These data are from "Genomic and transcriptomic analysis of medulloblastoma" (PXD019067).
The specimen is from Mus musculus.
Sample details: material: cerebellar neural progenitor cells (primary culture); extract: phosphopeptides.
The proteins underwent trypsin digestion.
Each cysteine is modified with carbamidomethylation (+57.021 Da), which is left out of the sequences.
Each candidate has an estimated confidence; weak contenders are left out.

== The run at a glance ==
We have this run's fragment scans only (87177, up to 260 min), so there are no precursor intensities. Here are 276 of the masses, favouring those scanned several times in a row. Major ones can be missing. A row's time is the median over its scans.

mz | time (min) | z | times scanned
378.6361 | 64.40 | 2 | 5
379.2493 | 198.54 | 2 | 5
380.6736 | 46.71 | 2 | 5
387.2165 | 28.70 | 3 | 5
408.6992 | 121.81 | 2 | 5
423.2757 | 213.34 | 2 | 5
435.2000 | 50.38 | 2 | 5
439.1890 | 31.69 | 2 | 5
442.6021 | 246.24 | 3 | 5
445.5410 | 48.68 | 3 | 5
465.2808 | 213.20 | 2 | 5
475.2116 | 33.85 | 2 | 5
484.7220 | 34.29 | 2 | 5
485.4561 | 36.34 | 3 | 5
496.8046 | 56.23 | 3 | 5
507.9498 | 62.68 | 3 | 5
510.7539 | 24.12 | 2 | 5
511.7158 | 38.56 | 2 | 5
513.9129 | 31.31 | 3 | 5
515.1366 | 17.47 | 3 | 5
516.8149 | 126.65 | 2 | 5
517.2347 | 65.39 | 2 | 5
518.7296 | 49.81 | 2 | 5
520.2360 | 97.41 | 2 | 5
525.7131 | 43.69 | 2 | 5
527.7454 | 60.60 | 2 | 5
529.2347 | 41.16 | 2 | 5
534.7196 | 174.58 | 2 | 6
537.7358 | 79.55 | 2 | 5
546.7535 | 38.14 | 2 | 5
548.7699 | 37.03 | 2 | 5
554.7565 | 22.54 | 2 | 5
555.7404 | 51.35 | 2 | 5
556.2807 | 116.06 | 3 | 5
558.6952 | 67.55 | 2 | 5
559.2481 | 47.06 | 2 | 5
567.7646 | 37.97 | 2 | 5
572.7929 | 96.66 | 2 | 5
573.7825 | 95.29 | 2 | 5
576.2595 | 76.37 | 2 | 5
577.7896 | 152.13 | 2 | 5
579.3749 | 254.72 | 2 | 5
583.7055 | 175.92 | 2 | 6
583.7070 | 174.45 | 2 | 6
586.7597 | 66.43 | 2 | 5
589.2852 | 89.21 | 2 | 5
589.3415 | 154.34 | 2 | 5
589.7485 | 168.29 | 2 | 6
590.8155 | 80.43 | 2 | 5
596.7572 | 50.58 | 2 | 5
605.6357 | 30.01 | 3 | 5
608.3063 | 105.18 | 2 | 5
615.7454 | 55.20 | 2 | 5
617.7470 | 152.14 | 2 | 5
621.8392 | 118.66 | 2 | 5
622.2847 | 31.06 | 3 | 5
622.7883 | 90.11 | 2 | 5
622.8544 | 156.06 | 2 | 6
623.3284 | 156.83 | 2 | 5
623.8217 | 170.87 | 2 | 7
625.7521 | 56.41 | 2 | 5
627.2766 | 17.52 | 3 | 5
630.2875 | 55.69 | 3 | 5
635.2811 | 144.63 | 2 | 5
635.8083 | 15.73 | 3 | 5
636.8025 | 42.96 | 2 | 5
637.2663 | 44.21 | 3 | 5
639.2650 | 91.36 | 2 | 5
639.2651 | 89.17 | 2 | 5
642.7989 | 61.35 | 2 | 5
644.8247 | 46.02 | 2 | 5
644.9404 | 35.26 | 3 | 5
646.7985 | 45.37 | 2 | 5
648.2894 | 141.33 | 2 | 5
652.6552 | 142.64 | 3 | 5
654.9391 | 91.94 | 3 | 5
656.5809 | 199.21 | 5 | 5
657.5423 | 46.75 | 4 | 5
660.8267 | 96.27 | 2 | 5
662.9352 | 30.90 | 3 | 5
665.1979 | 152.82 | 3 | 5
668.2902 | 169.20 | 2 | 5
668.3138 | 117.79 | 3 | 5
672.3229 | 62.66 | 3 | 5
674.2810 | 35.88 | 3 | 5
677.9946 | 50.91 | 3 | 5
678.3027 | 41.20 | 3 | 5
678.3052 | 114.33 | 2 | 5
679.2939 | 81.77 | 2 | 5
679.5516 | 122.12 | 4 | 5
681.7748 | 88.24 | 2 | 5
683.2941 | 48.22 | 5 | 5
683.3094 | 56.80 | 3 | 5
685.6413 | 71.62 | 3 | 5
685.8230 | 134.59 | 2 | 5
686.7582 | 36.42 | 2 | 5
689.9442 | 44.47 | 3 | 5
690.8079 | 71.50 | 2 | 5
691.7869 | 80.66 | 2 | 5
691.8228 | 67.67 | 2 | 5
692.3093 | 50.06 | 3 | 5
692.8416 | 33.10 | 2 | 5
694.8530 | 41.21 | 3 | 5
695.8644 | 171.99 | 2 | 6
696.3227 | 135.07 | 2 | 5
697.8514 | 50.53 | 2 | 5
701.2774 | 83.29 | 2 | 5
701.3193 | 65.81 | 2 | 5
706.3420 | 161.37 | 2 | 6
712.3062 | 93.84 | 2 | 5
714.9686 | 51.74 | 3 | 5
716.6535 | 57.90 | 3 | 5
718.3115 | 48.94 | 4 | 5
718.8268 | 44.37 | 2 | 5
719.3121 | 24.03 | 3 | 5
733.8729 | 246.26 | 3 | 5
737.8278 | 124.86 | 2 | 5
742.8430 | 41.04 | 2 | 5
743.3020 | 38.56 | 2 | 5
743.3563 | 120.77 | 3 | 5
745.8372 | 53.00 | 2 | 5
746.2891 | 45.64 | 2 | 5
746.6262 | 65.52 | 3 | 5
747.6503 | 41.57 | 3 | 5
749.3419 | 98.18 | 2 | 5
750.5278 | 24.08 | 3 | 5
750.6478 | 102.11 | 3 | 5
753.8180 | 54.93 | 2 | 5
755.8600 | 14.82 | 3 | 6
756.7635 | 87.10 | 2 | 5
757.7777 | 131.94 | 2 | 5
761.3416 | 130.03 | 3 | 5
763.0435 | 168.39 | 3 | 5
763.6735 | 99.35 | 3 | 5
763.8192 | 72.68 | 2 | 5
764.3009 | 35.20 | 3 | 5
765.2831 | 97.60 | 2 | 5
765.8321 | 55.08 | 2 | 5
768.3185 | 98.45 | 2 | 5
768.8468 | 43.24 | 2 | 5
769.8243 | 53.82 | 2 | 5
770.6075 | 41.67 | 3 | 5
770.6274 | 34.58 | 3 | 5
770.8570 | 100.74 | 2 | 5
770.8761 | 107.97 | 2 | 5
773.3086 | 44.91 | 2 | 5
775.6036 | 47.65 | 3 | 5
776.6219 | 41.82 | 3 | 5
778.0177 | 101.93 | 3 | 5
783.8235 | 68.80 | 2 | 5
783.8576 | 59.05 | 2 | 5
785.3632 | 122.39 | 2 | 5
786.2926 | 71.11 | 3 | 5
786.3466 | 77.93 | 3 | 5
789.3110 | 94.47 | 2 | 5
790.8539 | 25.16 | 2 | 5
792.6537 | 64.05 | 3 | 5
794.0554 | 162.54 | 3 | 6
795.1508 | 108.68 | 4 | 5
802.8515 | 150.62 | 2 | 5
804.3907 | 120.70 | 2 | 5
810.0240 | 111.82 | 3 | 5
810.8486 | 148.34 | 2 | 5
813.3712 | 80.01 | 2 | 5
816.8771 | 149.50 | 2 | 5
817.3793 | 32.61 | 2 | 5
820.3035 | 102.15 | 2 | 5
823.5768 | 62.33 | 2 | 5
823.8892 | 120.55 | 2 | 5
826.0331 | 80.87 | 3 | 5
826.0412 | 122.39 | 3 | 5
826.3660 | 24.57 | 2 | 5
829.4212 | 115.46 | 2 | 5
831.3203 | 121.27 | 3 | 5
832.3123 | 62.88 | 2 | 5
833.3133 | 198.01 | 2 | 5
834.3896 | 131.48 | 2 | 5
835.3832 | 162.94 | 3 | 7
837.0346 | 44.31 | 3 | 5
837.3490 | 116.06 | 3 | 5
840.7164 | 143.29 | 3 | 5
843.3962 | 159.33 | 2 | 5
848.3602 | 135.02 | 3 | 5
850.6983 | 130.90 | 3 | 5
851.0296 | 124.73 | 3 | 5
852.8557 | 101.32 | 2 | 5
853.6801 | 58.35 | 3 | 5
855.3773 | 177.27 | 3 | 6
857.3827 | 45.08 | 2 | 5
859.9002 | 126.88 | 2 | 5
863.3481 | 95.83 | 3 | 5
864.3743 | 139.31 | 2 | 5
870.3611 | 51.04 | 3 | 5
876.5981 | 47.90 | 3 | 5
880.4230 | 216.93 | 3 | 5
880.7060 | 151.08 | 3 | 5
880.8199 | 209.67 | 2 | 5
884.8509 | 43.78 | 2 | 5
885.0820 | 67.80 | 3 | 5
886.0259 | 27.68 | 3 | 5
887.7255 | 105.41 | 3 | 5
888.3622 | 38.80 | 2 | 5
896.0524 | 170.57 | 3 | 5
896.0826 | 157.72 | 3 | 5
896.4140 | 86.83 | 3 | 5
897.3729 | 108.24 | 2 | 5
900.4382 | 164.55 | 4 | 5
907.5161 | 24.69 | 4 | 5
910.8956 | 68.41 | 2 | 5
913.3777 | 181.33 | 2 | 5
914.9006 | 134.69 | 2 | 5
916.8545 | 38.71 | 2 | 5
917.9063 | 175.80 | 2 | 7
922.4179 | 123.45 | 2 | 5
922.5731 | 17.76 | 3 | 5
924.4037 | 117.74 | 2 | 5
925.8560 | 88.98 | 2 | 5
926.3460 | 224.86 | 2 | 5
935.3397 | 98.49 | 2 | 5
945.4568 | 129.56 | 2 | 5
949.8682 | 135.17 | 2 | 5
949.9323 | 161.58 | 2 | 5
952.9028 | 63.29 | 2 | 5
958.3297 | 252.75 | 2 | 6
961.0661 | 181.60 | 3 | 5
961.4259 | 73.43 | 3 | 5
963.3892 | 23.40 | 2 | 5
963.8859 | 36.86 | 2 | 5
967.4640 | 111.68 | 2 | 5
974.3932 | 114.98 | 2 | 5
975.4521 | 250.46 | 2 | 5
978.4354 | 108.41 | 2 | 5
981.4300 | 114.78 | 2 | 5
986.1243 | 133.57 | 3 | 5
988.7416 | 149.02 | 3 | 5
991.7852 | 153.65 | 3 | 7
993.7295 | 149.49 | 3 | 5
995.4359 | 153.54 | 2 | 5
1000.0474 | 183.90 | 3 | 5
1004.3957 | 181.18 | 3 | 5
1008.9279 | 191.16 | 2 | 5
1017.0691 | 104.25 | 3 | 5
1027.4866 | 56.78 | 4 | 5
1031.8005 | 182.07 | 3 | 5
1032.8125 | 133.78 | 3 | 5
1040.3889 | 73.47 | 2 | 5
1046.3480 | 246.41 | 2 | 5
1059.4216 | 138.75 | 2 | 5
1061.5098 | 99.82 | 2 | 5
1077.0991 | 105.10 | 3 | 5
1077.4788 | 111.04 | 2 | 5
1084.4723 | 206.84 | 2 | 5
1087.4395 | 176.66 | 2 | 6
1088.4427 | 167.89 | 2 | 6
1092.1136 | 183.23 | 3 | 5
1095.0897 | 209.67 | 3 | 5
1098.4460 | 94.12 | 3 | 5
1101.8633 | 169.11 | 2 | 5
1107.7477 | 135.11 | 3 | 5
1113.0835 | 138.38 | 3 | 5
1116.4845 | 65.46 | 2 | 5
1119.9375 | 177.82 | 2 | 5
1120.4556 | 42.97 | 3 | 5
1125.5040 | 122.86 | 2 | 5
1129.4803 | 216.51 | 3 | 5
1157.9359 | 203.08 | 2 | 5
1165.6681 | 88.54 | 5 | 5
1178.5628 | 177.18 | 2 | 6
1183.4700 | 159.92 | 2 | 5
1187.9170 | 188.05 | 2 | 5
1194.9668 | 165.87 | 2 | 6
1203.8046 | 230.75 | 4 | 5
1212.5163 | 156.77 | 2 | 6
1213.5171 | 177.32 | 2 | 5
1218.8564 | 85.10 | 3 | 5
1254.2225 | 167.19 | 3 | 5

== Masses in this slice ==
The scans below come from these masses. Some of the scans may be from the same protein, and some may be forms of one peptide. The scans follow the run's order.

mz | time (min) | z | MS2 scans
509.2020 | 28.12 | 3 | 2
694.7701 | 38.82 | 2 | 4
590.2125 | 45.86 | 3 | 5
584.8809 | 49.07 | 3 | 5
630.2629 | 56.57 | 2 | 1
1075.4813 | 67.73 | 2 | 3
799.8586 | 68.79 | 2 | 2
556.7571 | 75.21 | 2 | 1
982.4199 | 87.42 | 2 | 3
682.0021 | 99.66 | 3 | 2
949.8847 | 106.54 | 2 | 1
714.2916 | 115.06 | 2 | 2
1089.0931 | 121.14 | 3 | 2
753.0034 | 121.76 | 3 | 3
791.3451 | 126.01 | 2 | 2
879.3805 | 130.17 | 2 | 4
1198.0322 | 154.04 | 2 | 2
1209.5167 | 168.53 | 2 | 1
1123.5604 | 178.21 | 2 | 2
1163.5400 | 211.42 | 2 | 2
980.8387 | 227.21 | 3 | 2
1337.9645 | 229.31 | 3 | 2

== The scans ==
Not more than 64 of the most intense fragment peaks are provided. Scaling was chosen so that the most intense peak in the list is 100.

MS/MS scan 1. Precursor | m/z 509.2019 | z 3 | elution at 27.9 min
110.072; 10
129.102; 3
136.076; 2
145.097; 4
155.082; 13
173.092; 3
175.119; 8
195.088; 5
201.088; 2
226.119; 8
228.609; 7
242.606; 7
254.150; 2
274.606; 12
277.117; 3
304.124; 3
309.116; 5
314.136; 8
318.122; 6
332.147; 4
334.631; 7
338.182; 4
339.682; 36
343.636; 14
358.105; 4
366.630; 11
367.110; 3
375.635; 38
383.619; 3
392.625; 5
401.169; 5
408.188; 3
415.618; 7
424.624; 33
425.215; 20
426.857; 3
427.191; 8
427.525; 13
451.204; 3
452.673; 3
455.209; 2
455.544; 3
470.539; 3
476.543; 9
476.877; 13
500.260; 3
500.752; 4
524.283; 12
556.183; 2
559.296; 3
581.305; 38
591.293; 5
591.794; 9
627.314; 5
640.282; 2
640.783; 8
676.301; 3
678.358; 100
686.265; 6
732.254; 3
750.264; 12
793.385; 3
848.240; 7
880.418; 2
Matches:
1. HGHS[Phospho]M[Oxidation]SDPGVSYR (prob. 99%)
Annotated peaks: {"110.072": "Imm-H", "136.076": "Imm-Y", "155.082": "PG internal", "175.119": "y(1)", "195.088": "b(2)", "201.088": "b(4)-H3PO4^2", "254.150": "PGV internal", "274.606": "b(5)-H3PO4^2", "314.136": "b(3)-H2O", "318.122": "b(6)-H3PO4^2", "332.147": "b(3)", "338.182": "y(2)", "339.682": "y(6)^2", "358.105": "b(6)-H2O^2", "367.110": "b(6)^2", "375.635": "b(7)-H3PO4^2", "401.169": "b(4)-H3PO4", "408.188": "y(3)-NH3", "415.618": "b(7)-H2O^2", "424.624": "b(7)^2", "425.215": "y(3)", "452.673": "b(9)-H3PO4^2", "476.543": "precursor-H3PO4^3", "476.877": "precursor-H3PO4^3+i", "524.283": "y(4)", "581.305": "y(5)", "678.358": "y(6)", "750.264": "b(7)-H3PO4", "793.385": "y(7)", "848.240": "b(7)", "880.418": "y(8)"}

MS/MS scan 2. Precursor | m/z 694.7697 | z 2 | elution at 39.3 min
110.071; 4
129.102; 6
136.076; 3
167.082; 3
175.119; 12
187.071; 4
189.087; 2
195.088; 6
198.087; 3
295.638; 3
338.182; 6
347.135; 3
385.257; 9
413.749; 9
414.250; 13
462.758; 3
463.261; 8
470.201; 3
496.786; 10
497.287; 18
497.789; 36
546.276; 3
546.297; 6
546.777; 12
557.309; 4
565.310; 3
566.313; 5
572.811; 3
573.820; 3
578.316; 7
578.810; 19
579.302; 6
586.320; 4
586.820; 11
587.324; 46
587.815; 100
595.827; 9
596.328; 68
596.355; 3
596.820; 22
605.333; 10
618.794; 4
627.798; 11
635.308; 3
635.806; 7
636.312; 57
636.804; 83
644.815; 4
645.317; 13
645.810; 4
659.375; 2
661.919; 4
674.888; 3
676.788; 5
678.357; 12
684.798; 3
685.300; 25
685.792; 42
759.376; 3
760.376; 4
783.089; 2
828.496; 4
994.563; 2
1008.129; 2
Matches: unidentified

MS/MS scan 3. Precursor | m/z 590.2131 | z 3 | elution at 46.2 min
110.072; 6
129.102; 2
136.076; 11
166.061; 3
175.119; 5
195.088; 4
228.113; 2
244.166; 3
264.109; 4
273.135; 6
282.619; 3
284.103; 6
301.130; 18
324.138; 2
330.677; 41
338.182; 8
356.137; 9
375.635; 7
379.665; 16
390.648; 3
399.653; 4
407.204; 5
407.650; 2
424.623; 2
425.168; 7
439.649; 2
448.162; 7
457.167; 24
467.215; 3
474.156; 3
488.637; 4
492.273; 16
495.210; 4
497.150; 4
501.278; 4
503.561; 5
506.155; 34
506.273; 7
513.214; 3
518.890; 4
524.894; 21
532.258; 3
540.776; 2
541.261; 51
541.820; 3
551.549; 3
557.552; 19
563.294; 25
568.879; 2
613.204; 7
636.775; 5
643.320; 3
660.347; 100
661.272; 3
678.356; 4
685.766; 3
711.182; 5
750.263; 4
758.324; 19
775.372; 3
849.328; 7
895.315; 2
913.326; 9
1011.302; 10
Matches:
1. YHGHS[Phospho]M[Oxidation]SDPGVS[Phospho]YR (prob. 98%)
Annotated peaks: {"110.072": "Imm-H", "136.076": "Imm-Y", "175.119": "y(1)", "195.088": "HG internal", "273.135": "a(2)", "282.619": "b(5)-H3PO4^2", "301.130": "b(2)", "330.677": "y(6)-H3PO4^2", "338.182": "y(2)", "356.137": "b(6)-H3PO4^2", "379.665": "y(6)^2", "399.653": "b(7)-H3PO4^2", "407.204": "y(3)-H3PO4", "457.167": "b(8)-H3PO4^2", "467.215": "a(4)", "495.210": "b(4)", "497.150": "b(8)-H2O^2", "506.155": "b(8)^2", "506.273": "y(4)-H3PO4", "557.552": "precursor-H3PO4^3", "563.294": "y(5)-H3PO4", "568.879": "precursor-CH4SO^3", "660.347": "y(6)-H3PO4", "661.272": "y(5)", "685.766": "y(12)-H3PO4^2", "758.324": "y(6)", "775.372": "y(7)-H3PO4", "913.326": "b(8)-H3PO4", "1011.302": "b(8)"}

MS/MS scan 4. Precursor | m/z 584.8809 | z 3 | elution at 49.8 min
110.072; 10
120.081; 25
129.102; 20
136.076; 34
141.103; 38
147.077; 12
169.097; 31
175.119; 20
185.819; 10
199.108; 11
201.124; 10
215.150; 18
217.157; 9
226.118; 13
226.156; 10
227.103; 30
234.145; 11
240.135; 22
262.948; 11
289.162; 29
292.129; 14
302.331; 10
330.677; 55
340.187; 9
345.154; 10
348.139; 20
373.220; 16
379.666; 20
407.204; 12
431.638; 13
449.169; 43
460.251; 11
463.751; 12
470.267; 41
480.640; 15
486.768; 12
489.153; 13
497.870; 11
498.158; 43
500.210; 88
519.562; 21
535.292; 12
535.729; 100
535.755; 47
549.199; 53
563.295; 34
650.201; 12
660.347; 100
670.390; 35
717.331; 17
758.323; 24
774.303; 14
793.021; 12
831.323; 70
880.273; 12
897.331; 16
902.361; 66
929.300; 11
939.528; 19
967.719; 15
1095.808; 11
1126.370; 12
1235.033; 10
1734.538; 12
Relative to scan 3, the neutral mass is about 16.00 Da lighter. Shared peaks include that scan's y(1), y(6) and y(6)^2. Moved by the same mass, divided by the ion's charge: that scan's b(8)^2 to 498.158.
Matches:
1. YHGHS[Phospho]MSDPGVS[Phospho]YR (prob. 85%)
2. YHGHSMS[Phospho]DPGVS[Phospho]YR (prob. 5%)
Annotated peaks (top candidate): {"110.072": "Imm-H", "136.076": "Imm-Y", "175.119": "y(1)", "330.677": "y(6)-H3PO4^2", "348.139": "b(6)-H3PO4^2", "379.666": "y(6)^2", "407.204": "y(3)-H3PO4", "431.638": "b(7)-H2O^2", "449.169": "b(8)-H3PO4^2", "489.153": "b(8)-H2O^2", "498.158": "b(8)^2", "563.295": "y(5)-H3PO4", "660.347": "y(6)-H3PO4", "758.323": "y(6)", "897.331": "b(8)-H3PO4"}

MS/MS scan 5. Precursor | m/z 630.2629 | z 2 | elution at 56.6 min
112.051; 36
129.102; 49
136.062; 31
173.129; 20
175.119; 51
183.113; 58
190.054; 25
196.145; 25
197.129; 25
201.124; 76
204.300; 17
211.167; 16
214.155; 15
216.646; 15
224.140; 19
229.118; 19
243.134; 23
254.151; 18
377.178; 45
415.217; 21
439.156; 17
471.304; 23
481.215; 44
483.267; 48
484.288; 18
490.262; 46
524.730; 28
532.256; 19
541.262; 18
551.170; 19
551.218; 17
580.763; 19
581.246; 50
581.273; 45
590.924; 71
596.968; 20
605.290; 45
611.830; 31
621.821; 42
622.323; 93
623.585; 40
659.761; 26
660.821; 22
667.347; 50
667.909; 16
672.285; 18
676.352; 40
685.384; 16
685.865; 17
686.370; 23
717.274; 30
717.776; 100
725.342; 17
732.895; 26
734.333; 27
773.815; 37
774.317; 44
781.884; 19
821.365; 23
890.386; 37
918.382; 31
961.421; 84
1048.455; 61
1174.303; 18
Matches:
1. LSAS[Phospho]SEDISDR (prob. 95%)
Annotated peaks: {"173.129": "a(2)", "175.119": "y(1)", "183.113": "b(2)-H2O", "201.124": "b(2)", "254.151": "b(3)-H2O", "377.178": "y(3)", "439.156": "b(4)", "481.215": "y(9)-H3PO4^2", "490.262": "y(4)", "524.730": "y(10)-H3PO4^2", "581.273": "precursor-H3PO4^2", "605.290": "y(5)", "672.285": "b(7)-H3PO4", "734.333": "y(6)", "821.365": "y(7)", "890.386": "y(8)-H3PO4", "961.421": "y(9)-H3PO4", "1048.455": "y(10)-H3PO4"}

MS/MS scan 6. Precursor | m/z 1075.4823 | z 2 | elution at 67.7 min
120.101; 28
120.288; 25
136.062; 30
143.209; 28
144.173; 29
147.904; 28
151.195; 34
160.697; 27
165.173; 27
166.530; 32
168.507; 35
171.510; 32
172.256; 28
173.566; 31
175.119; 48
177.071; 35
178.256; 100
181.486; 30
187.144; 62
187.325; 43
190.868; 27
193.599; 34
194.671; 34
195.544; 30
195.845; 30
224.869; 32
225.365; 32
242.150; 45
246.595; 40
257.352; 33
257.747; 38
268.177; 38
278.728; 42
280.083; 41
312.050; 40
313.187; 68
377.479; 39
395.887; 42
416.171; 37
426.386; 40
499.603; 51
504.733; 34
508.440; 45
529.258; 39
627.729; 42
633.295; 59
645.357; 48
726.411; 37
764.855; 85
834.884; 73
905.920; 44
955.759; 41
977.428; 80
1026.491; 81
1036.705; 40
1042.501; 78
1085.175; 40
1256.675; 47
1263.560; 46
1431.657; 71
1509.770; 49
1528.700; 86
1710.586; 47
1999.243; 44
Matches:
1. IQAAAS[Phospho]PPANATAASDTNAGDR (prob. 90%)
Annotated peaks: {"175.119": "y(1)", "242.150": "b(2)", "313.187": "b(3)", "633.295": "y(6)", "764.855": "y(16)^2", "834.884": "y(18)-H3PO4^2", "905.920": "y(20)-H3PO4^2", "977.428": "y(10)", "1026.491": "precursor-H3PO4^2", "1263.560": "y(13)", "1431.657": "y(15)", "1528.700": "y(16)"}

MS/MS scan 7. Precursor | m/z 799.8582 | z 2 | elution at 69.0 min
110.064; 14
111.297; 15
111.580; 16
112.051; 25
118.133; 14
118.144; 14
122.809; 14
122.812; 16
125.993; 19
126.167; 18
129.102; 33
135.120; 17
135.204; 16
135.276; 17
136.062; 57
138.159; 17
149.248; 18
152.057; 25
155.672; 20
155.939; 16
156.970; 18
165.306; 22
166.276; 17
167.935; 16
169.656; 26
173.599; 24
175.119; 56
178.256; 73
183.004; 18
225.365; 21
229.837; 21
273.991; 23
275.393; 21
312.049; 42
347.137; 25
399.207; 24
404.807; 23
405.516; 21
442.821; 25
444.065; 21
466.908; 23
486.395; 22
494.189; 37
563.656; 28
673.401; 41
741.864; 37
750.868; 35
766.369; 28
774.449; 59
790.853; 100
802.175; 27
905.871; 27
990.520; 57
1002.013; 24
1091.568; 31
Matches:
1. QPS[Phospho]DTSETTGLVQR (prob. 85%)
Annotated peaks: {"175.119": "y(1)", "673.401": "y(6)", "750.868": "precursor-H3PO4^2", "774.449": "y(7)", "790.853": "precursor-H2O^2", "990.520": "y(9)", "1091.568": "y(10)"}

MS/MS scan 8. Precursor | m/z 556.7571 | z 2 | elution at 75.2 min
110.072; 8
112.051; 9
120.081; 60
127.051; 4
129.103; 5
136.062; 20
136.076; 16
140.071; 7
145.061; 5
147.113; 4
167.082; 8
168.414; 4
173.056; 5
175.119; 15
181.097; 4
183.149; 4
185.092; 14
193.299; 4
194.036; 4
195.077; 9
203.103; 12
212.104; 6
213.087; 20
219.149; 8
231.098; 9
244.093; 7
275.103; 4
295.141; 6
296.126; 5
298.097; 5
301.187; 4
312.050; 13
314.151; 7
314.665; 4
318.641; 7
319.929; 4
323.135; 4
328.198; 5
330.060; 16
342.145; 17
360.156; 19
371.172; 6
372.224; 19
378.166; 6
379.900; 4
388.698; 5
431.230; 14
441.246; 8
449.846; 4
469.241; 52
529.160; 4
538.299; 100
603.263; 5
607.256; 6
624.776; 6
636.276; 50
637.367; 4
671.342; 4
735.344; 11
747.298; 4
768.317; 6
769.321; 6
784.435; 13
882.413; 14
Matches:
1. ETFVPS[Phospho]PQK (prob. 99%)
Annotated peaks: {"120.081": "Imm-F", "129.103": "y(1)-H2O", "147.113": "y(1)", "203.103": "a(2)", "213.087": "b(2)-H2O", "231.098": "b(2)", "318.641": "y(5)^2", "360.156": "b(3)-H2O", "372.224": "y(3)", "378.166": "b(3)", "441.246": "y(4)-H3PO4", "538.299": "y(5)-H3PO4", "636.276": "y(5)", "637.367": "y(6)-H3PO4", "735.344": "y(6)", "784.435": "y(7)-H3PO4", "882.413": "y(7)"}

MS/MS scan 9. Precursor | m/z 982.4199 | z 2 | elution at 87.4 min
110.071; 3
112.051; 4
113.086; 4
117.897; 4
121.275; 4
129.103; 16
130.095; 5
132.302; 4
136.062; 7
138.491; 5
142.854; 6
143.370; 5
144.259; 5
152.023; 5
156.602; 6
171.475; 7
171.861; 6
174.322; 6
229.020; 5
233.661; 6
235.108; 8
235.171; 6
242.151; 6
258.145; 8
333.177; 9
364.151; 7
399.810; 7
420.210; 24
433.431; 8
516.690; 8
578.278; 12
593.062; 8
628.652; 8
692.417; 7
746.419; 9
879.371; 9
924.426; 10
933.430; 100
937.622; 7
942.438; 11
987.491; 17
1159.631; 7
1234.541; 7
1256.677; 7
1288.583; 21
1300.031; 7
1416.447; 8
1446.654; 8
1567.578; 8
Matches:
1. SFEILRGS[Phospho]DGEDSASGEK (prob. 90%)
Annotated peaks: {"129.103": "y(1)-H2O", "235.108": "b(2)", "258.145": "y(2)-H2O", "333.177": "y(3)", "364.151": "b(3)", "420.210": "y(4)", "578.278": "y(6)", "746.419": "b(6)", "879.371": "y(9)", "933.430": "precursor-H3PO4^2", "987.491": "b(9)-H3PO4", "1288.583": "b(12)-H3PO4", "1446.654": "b(14)-H3PO4"}

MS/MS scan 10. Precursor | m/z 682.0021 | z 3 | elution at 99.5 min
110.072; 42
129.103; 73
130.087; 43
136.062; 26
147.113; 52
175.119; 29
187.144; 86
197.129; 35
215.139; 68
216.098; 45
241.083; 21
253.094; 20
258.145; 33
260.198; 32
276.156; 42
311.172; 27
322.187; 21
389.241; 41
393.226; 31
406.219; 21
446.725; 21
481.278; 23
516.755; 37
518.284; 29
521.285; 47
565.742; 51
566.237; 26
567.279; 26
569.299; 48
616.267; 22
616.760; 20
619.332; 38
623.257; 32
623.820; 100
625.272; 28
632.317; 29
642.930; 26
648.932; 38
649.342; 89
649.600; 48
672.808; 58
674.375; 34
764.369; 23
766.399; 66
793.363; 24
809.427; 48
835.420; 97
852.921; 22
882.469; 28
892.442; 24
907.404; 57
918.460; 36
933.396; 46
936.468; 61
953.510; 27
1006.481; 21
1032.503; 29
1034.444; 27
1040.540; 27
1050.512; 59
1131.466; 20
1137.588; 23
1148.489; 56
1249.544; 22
Matches:
1. RGS[Phospho]LELGNPSAAHLGDELK (prob. 99%)
Annotated peaks: {"110.072": "Imm-H", "129.103": "y(1)-H2O", "130.087": "y(1)-NH3", "147.113": "y(1)", "260.198": "y(2)", "322.187": "AHL internal", "389.241": "y(3)", "393.226": "AAHL internal", "406.219": "y(7)^2", "569.299": "y(11)^2", "623.257": "b(5)", "649.342": "precursor-H3PO4^3", "674.375": "y(6)", "793.363": "b(7)", "809.427": "b(8)-H3PO4", "882.469": "y(8)", "907.404": "b(8)", "953.510": "y(9)", "1040.540": "y(10)", "1137.588": "y(11)"}

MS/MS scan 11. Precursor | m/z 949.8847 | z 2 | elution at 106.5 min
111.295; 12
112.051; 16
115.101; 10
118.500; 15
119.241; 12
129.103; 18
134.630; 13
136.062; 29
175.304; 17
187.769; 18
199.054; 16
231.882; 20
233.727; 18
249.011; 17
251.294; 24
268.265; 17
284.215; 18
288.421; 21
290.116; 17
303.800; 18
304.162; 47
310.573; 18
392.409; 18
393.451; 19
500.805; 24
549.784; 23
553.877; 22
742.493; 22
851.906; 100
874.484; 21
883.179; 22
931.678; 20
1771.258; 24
Matches: not identified

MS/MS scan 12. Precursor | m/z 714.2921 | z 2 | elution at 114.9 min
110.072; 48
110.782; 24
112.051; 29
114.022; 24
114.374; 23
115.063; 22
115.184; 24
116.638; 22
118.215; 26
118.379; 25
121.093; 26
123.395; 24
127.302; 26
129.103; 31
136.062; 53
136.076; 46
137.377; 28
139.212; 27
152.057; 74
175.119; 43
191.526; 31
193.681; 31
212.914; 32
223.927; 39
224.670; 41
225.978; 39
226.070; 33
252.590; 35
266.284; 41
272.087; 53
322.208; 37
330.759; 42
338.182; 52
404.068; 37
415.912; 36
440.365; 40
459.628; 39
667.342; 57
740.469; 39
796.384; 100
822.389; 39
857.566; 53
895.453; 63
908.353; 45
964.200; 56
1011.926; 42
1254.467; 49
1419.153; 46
Matches:
1. S[Phospho]DSYVELSEYR (prob. 55%)
2. SDS[Phospho]YVELSEYR (prob. 40%)
3. SDSY[Phospho]VELSEYR (prob. 5%)
Annotated peaks (top candidate): {"136.076": "Imm-Y", "175.119": "y(1)", "272.087": "b(3)-H3PO4", "338.182": "y(2)", "667.342": "y(5)", "796.384": "y(6)", "895.453": "y(7)"}

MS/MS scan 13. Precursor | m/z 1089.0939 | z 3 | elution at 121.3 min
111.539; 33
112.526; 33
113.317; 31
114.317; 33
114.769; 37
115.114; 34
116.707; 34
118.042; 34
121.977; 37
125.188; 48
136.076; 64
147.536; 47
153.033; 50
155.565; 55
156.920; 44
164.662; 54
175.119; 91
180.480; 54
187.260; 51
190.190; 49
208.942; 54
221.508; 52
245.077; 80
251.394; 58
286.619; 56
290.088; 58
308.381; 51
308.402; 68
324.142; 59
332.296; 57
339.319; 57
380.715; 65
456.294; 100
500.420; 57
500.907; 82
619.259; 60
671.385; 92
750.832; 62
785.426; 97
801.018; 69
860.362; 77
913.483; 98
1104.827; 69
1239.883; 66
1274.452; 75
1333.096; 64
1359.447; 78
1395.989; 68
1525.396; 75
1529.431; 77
Matches:
1. APQQY[Phospho]SEDEDDYEDEDEDVQNTNPAIR (prob. 25%)
2. APQQYS[Phospho]EDEDDYEDEDEDVQNTNPAIR (prob. 20%)
3. APQQYSEDEDDY[Phospho]EDEDEDVQNTNPAIR (prob. 15%)
Annotated peaks (top candidate): {"136.076": "Imm-Y", "175.119": "y(1)", "456.294": "y(4)", "671.385": "y(6)", "785.426": "y(7)", "913.483": "y(8)"}

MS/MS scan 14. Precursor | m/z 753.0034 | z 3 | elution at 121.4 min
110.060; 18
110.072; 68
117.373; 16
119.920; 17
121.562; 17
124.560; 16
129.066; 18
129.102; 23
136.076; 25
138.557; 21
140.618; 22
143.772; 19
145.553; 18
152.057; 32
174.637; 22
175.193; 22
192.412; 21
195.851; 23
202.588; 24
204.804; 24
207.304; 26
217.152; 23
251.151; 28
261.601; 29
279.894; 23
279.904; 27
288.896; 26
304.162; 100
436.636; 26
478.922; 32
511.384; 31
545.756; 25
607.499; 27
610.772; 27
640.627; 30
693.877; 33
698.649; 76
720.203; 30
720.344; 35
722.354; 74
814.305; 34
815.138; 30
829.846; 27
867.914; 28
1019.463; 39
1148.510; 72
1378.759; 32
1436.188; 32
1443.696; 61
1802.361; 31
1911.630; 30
Matches:
1. YPS[Phospho]GSEIPVVEDEEKVDER (prob. 35%)
2. YPSGS[Phospho]EIPVVEDEEKVDER (prob. 20%)
3. Y[Phospho]PSGSEIPVVEDEEKVDER (prob. 5%)
Annotated peaks (top candidate): {"136.076": "Imm-Y", "304.162": "y(2)", "698.649": "y(18)^3", "720.344": "precursor-H3PO4^3", "722.354": "y(12)^2", "814.305": "b(7)", "1019.463": "y(8)", "1148.510": "y(9)", "1443.696": "y(12)"}

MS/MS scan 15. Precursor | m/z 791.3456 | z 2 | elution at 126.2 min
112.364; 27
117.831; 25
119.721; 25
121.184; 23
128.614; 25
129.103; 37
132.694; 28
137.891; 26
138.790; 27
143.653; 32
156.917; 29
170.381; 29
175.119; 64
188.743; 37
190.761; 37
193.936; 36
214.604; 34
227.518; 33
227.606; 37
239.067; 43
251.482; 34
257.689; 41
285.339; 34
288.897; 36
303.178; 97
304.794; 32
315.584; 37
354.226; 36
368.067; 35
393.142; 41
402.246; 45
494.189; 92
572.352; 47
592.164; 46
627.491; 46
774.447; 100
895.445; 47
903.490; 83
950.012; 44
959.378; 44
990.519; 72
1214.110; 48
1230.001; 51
Against scan 7, the neutral mass is about 17.03 Da lighter. Shared peaks include scan 7's y(1), y(7) and y(9).
Matches:
1. [Gln->pyro-Glu]-QPS[Phospho]DTSETTGLVQR (prob. 90%)
2. [Gln->pyro-Glu]-QPSDT[Phospho]SETTGLVQR (prob. 5%)
Annotated peaks (top candidate): {"175.119": "y(1)", "303.178": "y(2)", "393.142": "b(4)-H3PO4", "402.246": "y(3)", "494.189": "b(5)-H3PO4", "572.352": "y(5)", "592.164": "b(5)", "774.447": "y(7)", "903.490": "y(8)", "990.519": "y(9)"}

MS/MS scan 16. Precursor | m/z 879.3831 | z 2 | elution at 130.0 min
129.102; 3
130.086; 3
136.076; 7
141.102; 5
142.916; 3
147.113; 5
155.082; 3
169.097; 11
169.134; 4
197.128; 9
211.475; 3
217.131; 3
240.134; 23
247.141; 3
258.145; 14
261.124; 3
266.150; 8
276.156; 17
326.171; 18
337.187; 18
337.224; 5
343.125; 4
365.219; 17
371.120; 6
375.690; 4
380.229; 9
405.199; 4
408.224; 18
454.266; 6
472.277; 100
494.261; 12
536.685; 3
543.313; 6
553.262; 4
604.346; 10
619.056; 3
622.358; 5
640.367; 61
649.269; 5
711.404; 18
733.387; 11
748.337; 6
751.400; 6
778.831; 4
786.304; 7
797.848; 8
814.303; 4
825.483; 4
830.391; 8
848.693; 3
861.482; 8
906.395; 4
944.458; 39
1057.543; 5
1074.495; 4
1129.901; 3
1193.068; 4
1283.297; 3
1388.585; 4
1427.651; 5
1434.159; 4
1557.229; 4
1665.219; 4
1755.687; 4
Matches:
1. YPSGS[Phospho]EIPVVEDEEK (prob. 60%)
2. YPS[Phospho]GSEIPVVEDEEK (prob. 40%)
Annotated peaks (top candidate): {"129.102": "y(1)-H2O", "130.086": "y(1)-NH3", "136.076": "Imm-Y", "147.113": "y(1)", "258.145": "y(2)-H2O", "261.124": "b(2)", "276.156": "y(2)", "405.199": "y(3)", "649.269": "y(5)", "748.337": "y(6)", "786.304": "a(7)", "797.848": "y(14)^2", "814.303": "b(7)", "830.391": "precursor-H3PO4^2", "944.458": "y(8)", "1057.543": "y(9)"}

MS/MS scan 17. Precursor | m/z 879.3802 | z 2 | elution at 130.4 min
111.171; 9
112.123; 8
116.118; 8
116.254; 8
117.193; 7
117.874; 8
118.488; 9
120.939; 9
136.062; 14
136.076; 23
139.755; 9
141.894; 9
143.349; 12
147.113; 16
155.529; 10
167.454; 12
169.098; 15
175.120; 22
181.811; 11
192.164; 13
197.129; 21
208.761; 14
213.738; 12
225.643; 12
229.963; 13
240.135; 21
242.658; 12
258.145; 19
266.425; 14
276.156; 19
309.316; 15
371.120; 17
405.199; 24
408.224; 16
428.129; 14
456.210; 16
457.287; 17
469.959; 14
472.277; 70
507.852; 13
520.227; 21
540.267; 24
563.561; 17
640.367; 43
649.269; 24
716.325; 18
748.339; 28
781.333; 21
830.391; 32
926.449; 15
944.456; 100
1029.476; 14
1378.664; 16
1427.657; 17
Matches:
1. YPSGS[Phospho]EIPVVEDEEK (prob. 50%)
2. YPS[Phospho]GSEIPVVEDEEK (prob. 45%)
Annotated peaks (top candidate): {"136.076": "Imm-Y", "147.113": "y(1)", "258.145": "y(2)-H2O", "276.156": "y(2)", "405.199": "y(3)", "520.227": "y(4)", "540.267": "PVVED internal", "649.269": "y(5)", "716.325": "b(7)-H3PO4", "748.339": "y(6)", "830.391": "precursor-H3PO4^2", "926.449": "y(8)-H2O", "944.456": "y(8)"}

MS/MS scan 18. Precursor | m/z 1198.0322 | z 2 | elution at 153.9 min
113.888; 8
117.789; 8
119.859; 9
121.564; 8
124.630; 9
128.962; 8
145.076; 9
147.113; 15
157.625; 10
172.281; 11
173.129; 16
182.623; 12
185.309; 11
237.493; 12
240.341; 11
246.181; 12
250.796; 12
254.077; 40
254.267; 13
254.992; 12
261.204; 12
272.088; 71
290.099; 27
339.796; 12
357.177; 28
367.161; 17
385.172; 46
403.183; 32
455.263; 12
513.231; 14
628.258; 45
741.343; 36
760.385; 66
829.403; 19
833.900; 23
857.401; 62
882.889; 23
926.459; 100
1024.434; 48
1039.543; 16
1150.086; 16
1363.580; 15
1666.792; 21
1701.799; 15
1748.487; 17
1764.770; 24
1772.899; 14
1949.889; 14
Matches:
1. DSSIIDPGTEQDLPS[Phospho]PENSSVK (prob. 85%)
Annotated peaks: {"147.113": "y(1)", "246.181": "y(2)", "272.088": "b(3)-H2O", "290.099": "b(3)", "357.177": "QDL internal", "385.172": "b(4)-H2O", "403.183": "b(4)", "513.231": "PGTEQ internal", "628.258": "PGTEQD internal", "760.385": "y(7)", "829.403": "y(8)-H3PO4", "833.900": "y(16)-H3PO4^2", "882.889": "y(16)^2", "926.459": "y(9)-H3PO4", "1024.434": "y(9)", "1039.543": "y(10)-H3PO4", "1363.580": "y(12)-NH3", "1666.792": "y(16)-H3PO4", "1764.770": "y(16)"}

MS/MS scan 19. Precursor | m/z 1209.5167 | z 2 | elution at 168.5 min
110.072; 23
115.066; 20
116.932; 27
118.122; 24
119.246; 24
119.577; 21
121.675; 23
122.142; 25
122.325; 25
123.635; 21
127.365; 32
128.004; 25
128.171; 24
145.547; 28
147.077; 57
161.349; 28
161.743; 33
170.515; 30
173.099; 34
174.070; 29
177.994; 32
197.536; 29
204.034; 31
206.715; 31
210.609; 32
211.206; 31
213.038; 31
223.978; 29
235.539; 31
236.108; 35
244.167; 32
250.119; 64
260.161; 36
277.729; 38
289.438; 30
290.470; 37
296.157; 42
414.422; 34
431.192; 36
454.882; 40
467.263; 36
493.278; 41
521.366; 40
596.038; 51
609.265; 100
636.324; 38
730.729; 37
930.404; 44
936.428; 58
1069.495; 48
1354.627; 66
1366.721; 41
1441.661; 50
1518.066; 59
Matches:
1. YSPTS[Phospho]PTYSPTSPVYTPTS[Phospho]PK (prob. 45%)
2. YSPTSPTYS[Phospho]PTSPVYTPTS[Phospho]PK (prob. 10%)
3. YS[Phospho]PTSPTYSPTSPVYTPTS[Phospho]PK (prob. 10%)
4. YSPTSPT[Phospho]YSPTSPVYTPTS[Phospho]PK (prob. 5%)
Annotated peaks (top candidate): {"244.167": "y(2)", "431.192": "b(4)-H2O", "609.265": "y(5)", "936.428": "y(17)-H3PO4^2", "1069.495": "y(9)", "1354.627": "y(12)", "1441.661": "y(13)"}

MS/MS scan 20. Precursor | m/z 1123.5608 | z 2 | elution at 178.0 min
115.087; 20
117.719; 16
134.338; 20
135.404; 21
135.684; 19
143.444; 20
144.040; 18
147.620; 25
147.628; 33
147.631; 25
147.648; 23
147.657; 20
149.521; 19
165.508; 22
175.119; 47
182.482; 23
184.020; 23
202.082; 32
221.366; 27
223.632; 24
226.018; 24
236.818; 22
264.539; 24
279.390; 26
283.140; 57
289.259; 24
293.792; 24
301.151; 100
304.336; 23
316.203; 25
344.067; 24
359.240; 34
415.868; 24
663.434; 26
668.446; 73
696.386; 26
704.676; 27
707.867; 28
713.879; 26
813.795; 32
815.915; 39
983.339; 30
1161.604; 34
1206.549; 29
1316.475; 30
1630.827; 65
Matches:
1. NSVLSDPGLDSPQTS[Phospho]PVILAR (prob. 85%)
Annotated peaks: {"175.119": "y(1)", "202.082": "b(2)", "283.140": "b(3)-H2O", "301.151": "b(3)", "359.240": "y(3)", "668.446": "y(6)", "815.915": "y(15)^2", "1161.604": "y(10)", "1630.827": "y(15)"}

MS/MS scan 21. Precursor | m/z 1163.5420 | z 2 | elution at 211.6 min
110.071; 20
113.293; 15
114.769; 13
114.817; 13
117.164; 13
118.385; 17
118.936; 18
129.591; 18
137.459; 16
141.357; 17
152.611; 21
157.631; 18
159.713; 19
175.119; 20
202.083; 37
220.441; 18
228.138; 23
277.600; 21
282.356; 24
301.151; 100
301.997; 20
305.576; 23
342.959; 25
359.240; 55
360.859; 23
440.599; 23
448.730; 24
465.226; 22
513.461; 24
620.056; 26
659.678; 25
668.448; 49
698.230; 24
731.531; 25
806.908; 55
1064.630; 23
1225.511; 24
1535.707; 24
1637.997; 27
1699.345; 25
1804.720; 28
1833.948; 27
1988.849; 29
Compared with scan 20, the neutral mass is about 79.96 Da heavier. Shared peaks include scan 20's b(2), b(3), y(1), y(3) and y(6).
Matches:
1. NSVLSDPGLDS[Phospho]PQTS[Phospho]PVILAR (prob. 80%)
Annotated peaks: {"175.119": "y(1)", "202.083": "b(2)", "301.151": "b(3)", "359.240": "y(3)", "668.448": "y(6)", "806.908": "y(15)-H3PO4^2"}

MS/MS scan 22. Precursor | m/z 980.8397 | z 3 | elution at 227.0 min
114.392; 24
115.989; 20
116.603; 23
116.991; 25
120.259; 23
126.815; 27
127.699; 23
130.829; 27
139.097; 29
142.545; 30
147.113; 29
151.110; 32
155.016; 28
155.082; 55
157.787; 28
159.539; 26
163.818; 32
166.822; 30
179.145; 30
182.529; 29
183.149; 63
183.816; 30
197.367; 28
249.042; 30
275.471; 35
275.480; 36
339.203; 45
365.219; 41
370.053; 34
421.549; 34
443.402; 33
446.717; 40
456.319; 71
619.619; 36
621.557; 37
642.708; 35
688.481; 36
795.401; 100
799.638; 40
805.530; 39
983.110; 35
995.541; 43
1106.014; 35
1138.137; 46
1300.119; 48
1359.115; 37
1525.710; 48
Matches:
1. GPALELVDTVLNEPGPIQSSVNSS[Phospho]PVLK (prob. 35%)
2. GPALELVDTVLNEPGPIQSS[Phospho]VNSSPVLK (prob. 10%)
3. GPALELVDTVLNEPGPIQSSVNS[Phospho]SPVLK (prob. 10%)
4. GPALELVDTVLNEPGPIQS[Phospho]SVNSSPVLK (prob. 5%)
Annotated peaks (top candidate): {"147.113": "y(1)", "155.082": "b(2)", "339.203": "b(4)", "365.219": "PGPI internal", "456.319": "y(4)", "795.401": "y(15)^2", "995.541": "b(10)"}

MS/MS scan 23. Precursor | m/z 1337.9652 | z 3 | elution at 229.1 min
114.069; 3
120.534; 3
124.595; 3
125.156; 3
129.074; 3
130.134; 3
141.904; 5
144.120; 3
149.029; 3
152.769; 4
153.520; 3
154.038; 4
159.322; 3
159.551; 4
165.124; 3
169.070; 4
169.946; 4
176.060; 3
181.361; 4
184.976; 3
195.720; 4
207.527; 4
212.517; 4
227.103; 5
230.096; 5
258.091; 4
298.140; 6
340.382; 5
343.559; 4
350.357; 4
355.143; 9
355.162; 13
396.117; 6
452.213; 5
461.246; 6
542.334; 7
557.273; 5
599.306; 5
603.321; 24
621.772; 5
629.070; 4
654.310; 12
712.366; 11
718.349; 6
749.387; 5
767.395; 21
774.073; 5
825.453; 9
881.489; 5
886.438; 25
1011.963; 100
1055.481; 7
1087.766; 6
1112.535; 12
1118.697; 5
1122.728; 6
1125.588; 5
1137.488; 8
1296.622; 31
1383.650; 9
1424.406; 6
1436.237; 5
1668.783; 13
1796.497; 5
Matches:
1. S[Phospho]VELDQLPEQPLFLAAASPPCPSTSPSPEPADAAAGASR (prob. 90%)
Annotated peaks: {"227.103": "PE internal", "230.096": "PC-CO internal", "258.091": "PC internal", "298.140": "b(3)-H3PO4", "355.143": "PPC internal", "355.162": "PEQ internal", "396.117": "b(3)", "452.213": "PEQP internal", "461.246": "y(5)", "542.334": "PLFLA internal", "603.321": "y(7)", "654.310": "b(6)-H3PO4", "712.366": "PEQPLF internal", "718.349": "y(8)", "767.395": "b(7)-H3PO4", "886.438": "y(10)", "1011.963": "y(21)^2", "1055.481": "y(22)^2", "1112.535": "y(12)", "1296.622": "y(14)", "1383.650": "y(15)", "1668.783": "y(18)"}

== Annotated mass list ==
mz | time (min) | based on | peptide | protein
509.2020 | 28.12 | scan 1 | HGHS[Phospho]M[Oxidation]SDPGVSYR | Pdha1
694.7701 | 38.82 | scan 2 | unassigned | -
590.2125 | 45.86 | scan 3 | YHGHS[Phospho]M[Oxidation]SDPGVS[Phospho]YR | Pdha1
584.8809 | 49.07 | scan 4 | YHGHS[Phospho]MSDPGVS[Phospho]YR (site uncertain) | Pdha1
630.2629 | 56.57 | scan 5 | LSAS[Phospho]SEDISDR | Map3k1
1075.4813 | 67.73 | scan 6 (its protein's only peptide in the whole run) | IQAAAS[Phospho]PPANATAASDTNAGDR | Gsk3b (rests on one peptide)
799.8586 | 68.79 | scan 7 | QPS[Phospho]DTSETTGLVQR | Arhgef11
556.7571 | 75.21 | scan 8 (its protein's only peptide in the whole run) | ETFVPS[Phospho]PQK | Casp8ap2 (rests on one peptide)
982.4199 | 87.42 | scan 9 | SFEILRGS[Phospho]DGEDSASGEK | Espl1
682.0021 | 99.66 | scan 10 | RGS[Phospho]LELGNPSAAHLGDELK | Svil
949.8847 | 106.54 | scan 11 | unassigned | -
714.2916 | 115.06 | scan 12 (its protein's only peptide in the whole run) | S[Phospho]DSYVELSEYR (site uncertain) | Ncbp2 (rests on one peptide)
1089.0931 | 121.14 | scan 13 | APQQY[Phospho]SEDEDDYEDEDEDVQNTNPAIR (only a guess) | Bap1, if the peptide is right
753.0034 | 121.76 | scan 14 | YPS[Phospho]GSEIPVVEDEEKVDER (only a guess) | Svil, if the peptide is right
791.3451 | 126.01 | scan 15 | [Gln->pyro-Glu]-QPS[Phospho]DTSETTGLVQR (site uncertain) | Arhgef11
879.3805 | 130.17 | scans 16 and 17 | YPSGS[Phospho]EIPVVEDEEK (site uncertain) | Svil
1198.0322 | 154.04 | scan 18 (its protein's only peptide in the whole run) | DSSIIDPGTEQDLPS[Phospho]PENSSVK | Usp34 (rests on one peptide)
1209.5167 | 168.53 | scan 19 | YSPTS[Phospho]PTYSPTSPVYTPTS[Phospho]PK (only a guess) | Polr2a, if the peptide is right
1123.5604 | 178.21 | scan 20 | NSVLSDPGLDSPQTS[Phospho]PVILAR | Arhgef11
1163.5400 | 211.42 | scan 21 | NSVLSDPGLDS[Phospho]PQTS[Phospho]PVILAR (uncertain) | Arhgef11, if the peptide is right
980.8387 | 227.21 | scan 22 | GPALELVDTVLNEPGPIQSSVNSS[Phospho]PVLK (only a guess) | Espl1, if the peptide is right
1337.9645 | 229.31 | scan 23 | S[Phospho]VELDQLPEQPLFLAAASPPCPSTSPSPEPADAAAGASR | Map3k1

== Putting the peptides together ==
- Scans 1, 3 and 4: 2 peptides of Pyruvate dehydrogenase E1 component subunit alpha, somatic form, mitochondrial (Pdha1, P35486). These scans cover residues 289-302 of its 390 residues.
- Scans 5 and 23: 2 peptides of Mitogen-activated protein kinase kinase kinase 1 (Map3k1, P53349). These scans cover residues 71-109 and 912-922 of its 1493 residues.
- Scans 7, 15 and 20: 2 peptides of Rho guanine nucleotide exchange factor 11 (Arhgef11, Q68FM7). These scans cover residues 33-46 and 281-301 of its 1552 residues. Scan 21 may belong here too.
- Scans 10, 16 and 17: 2 peptides of Supervillin (Svil, Q8K4L3). These scans cover residues 630-644 and 958-976 of its 2170 residues. Scan 14 may belong here too.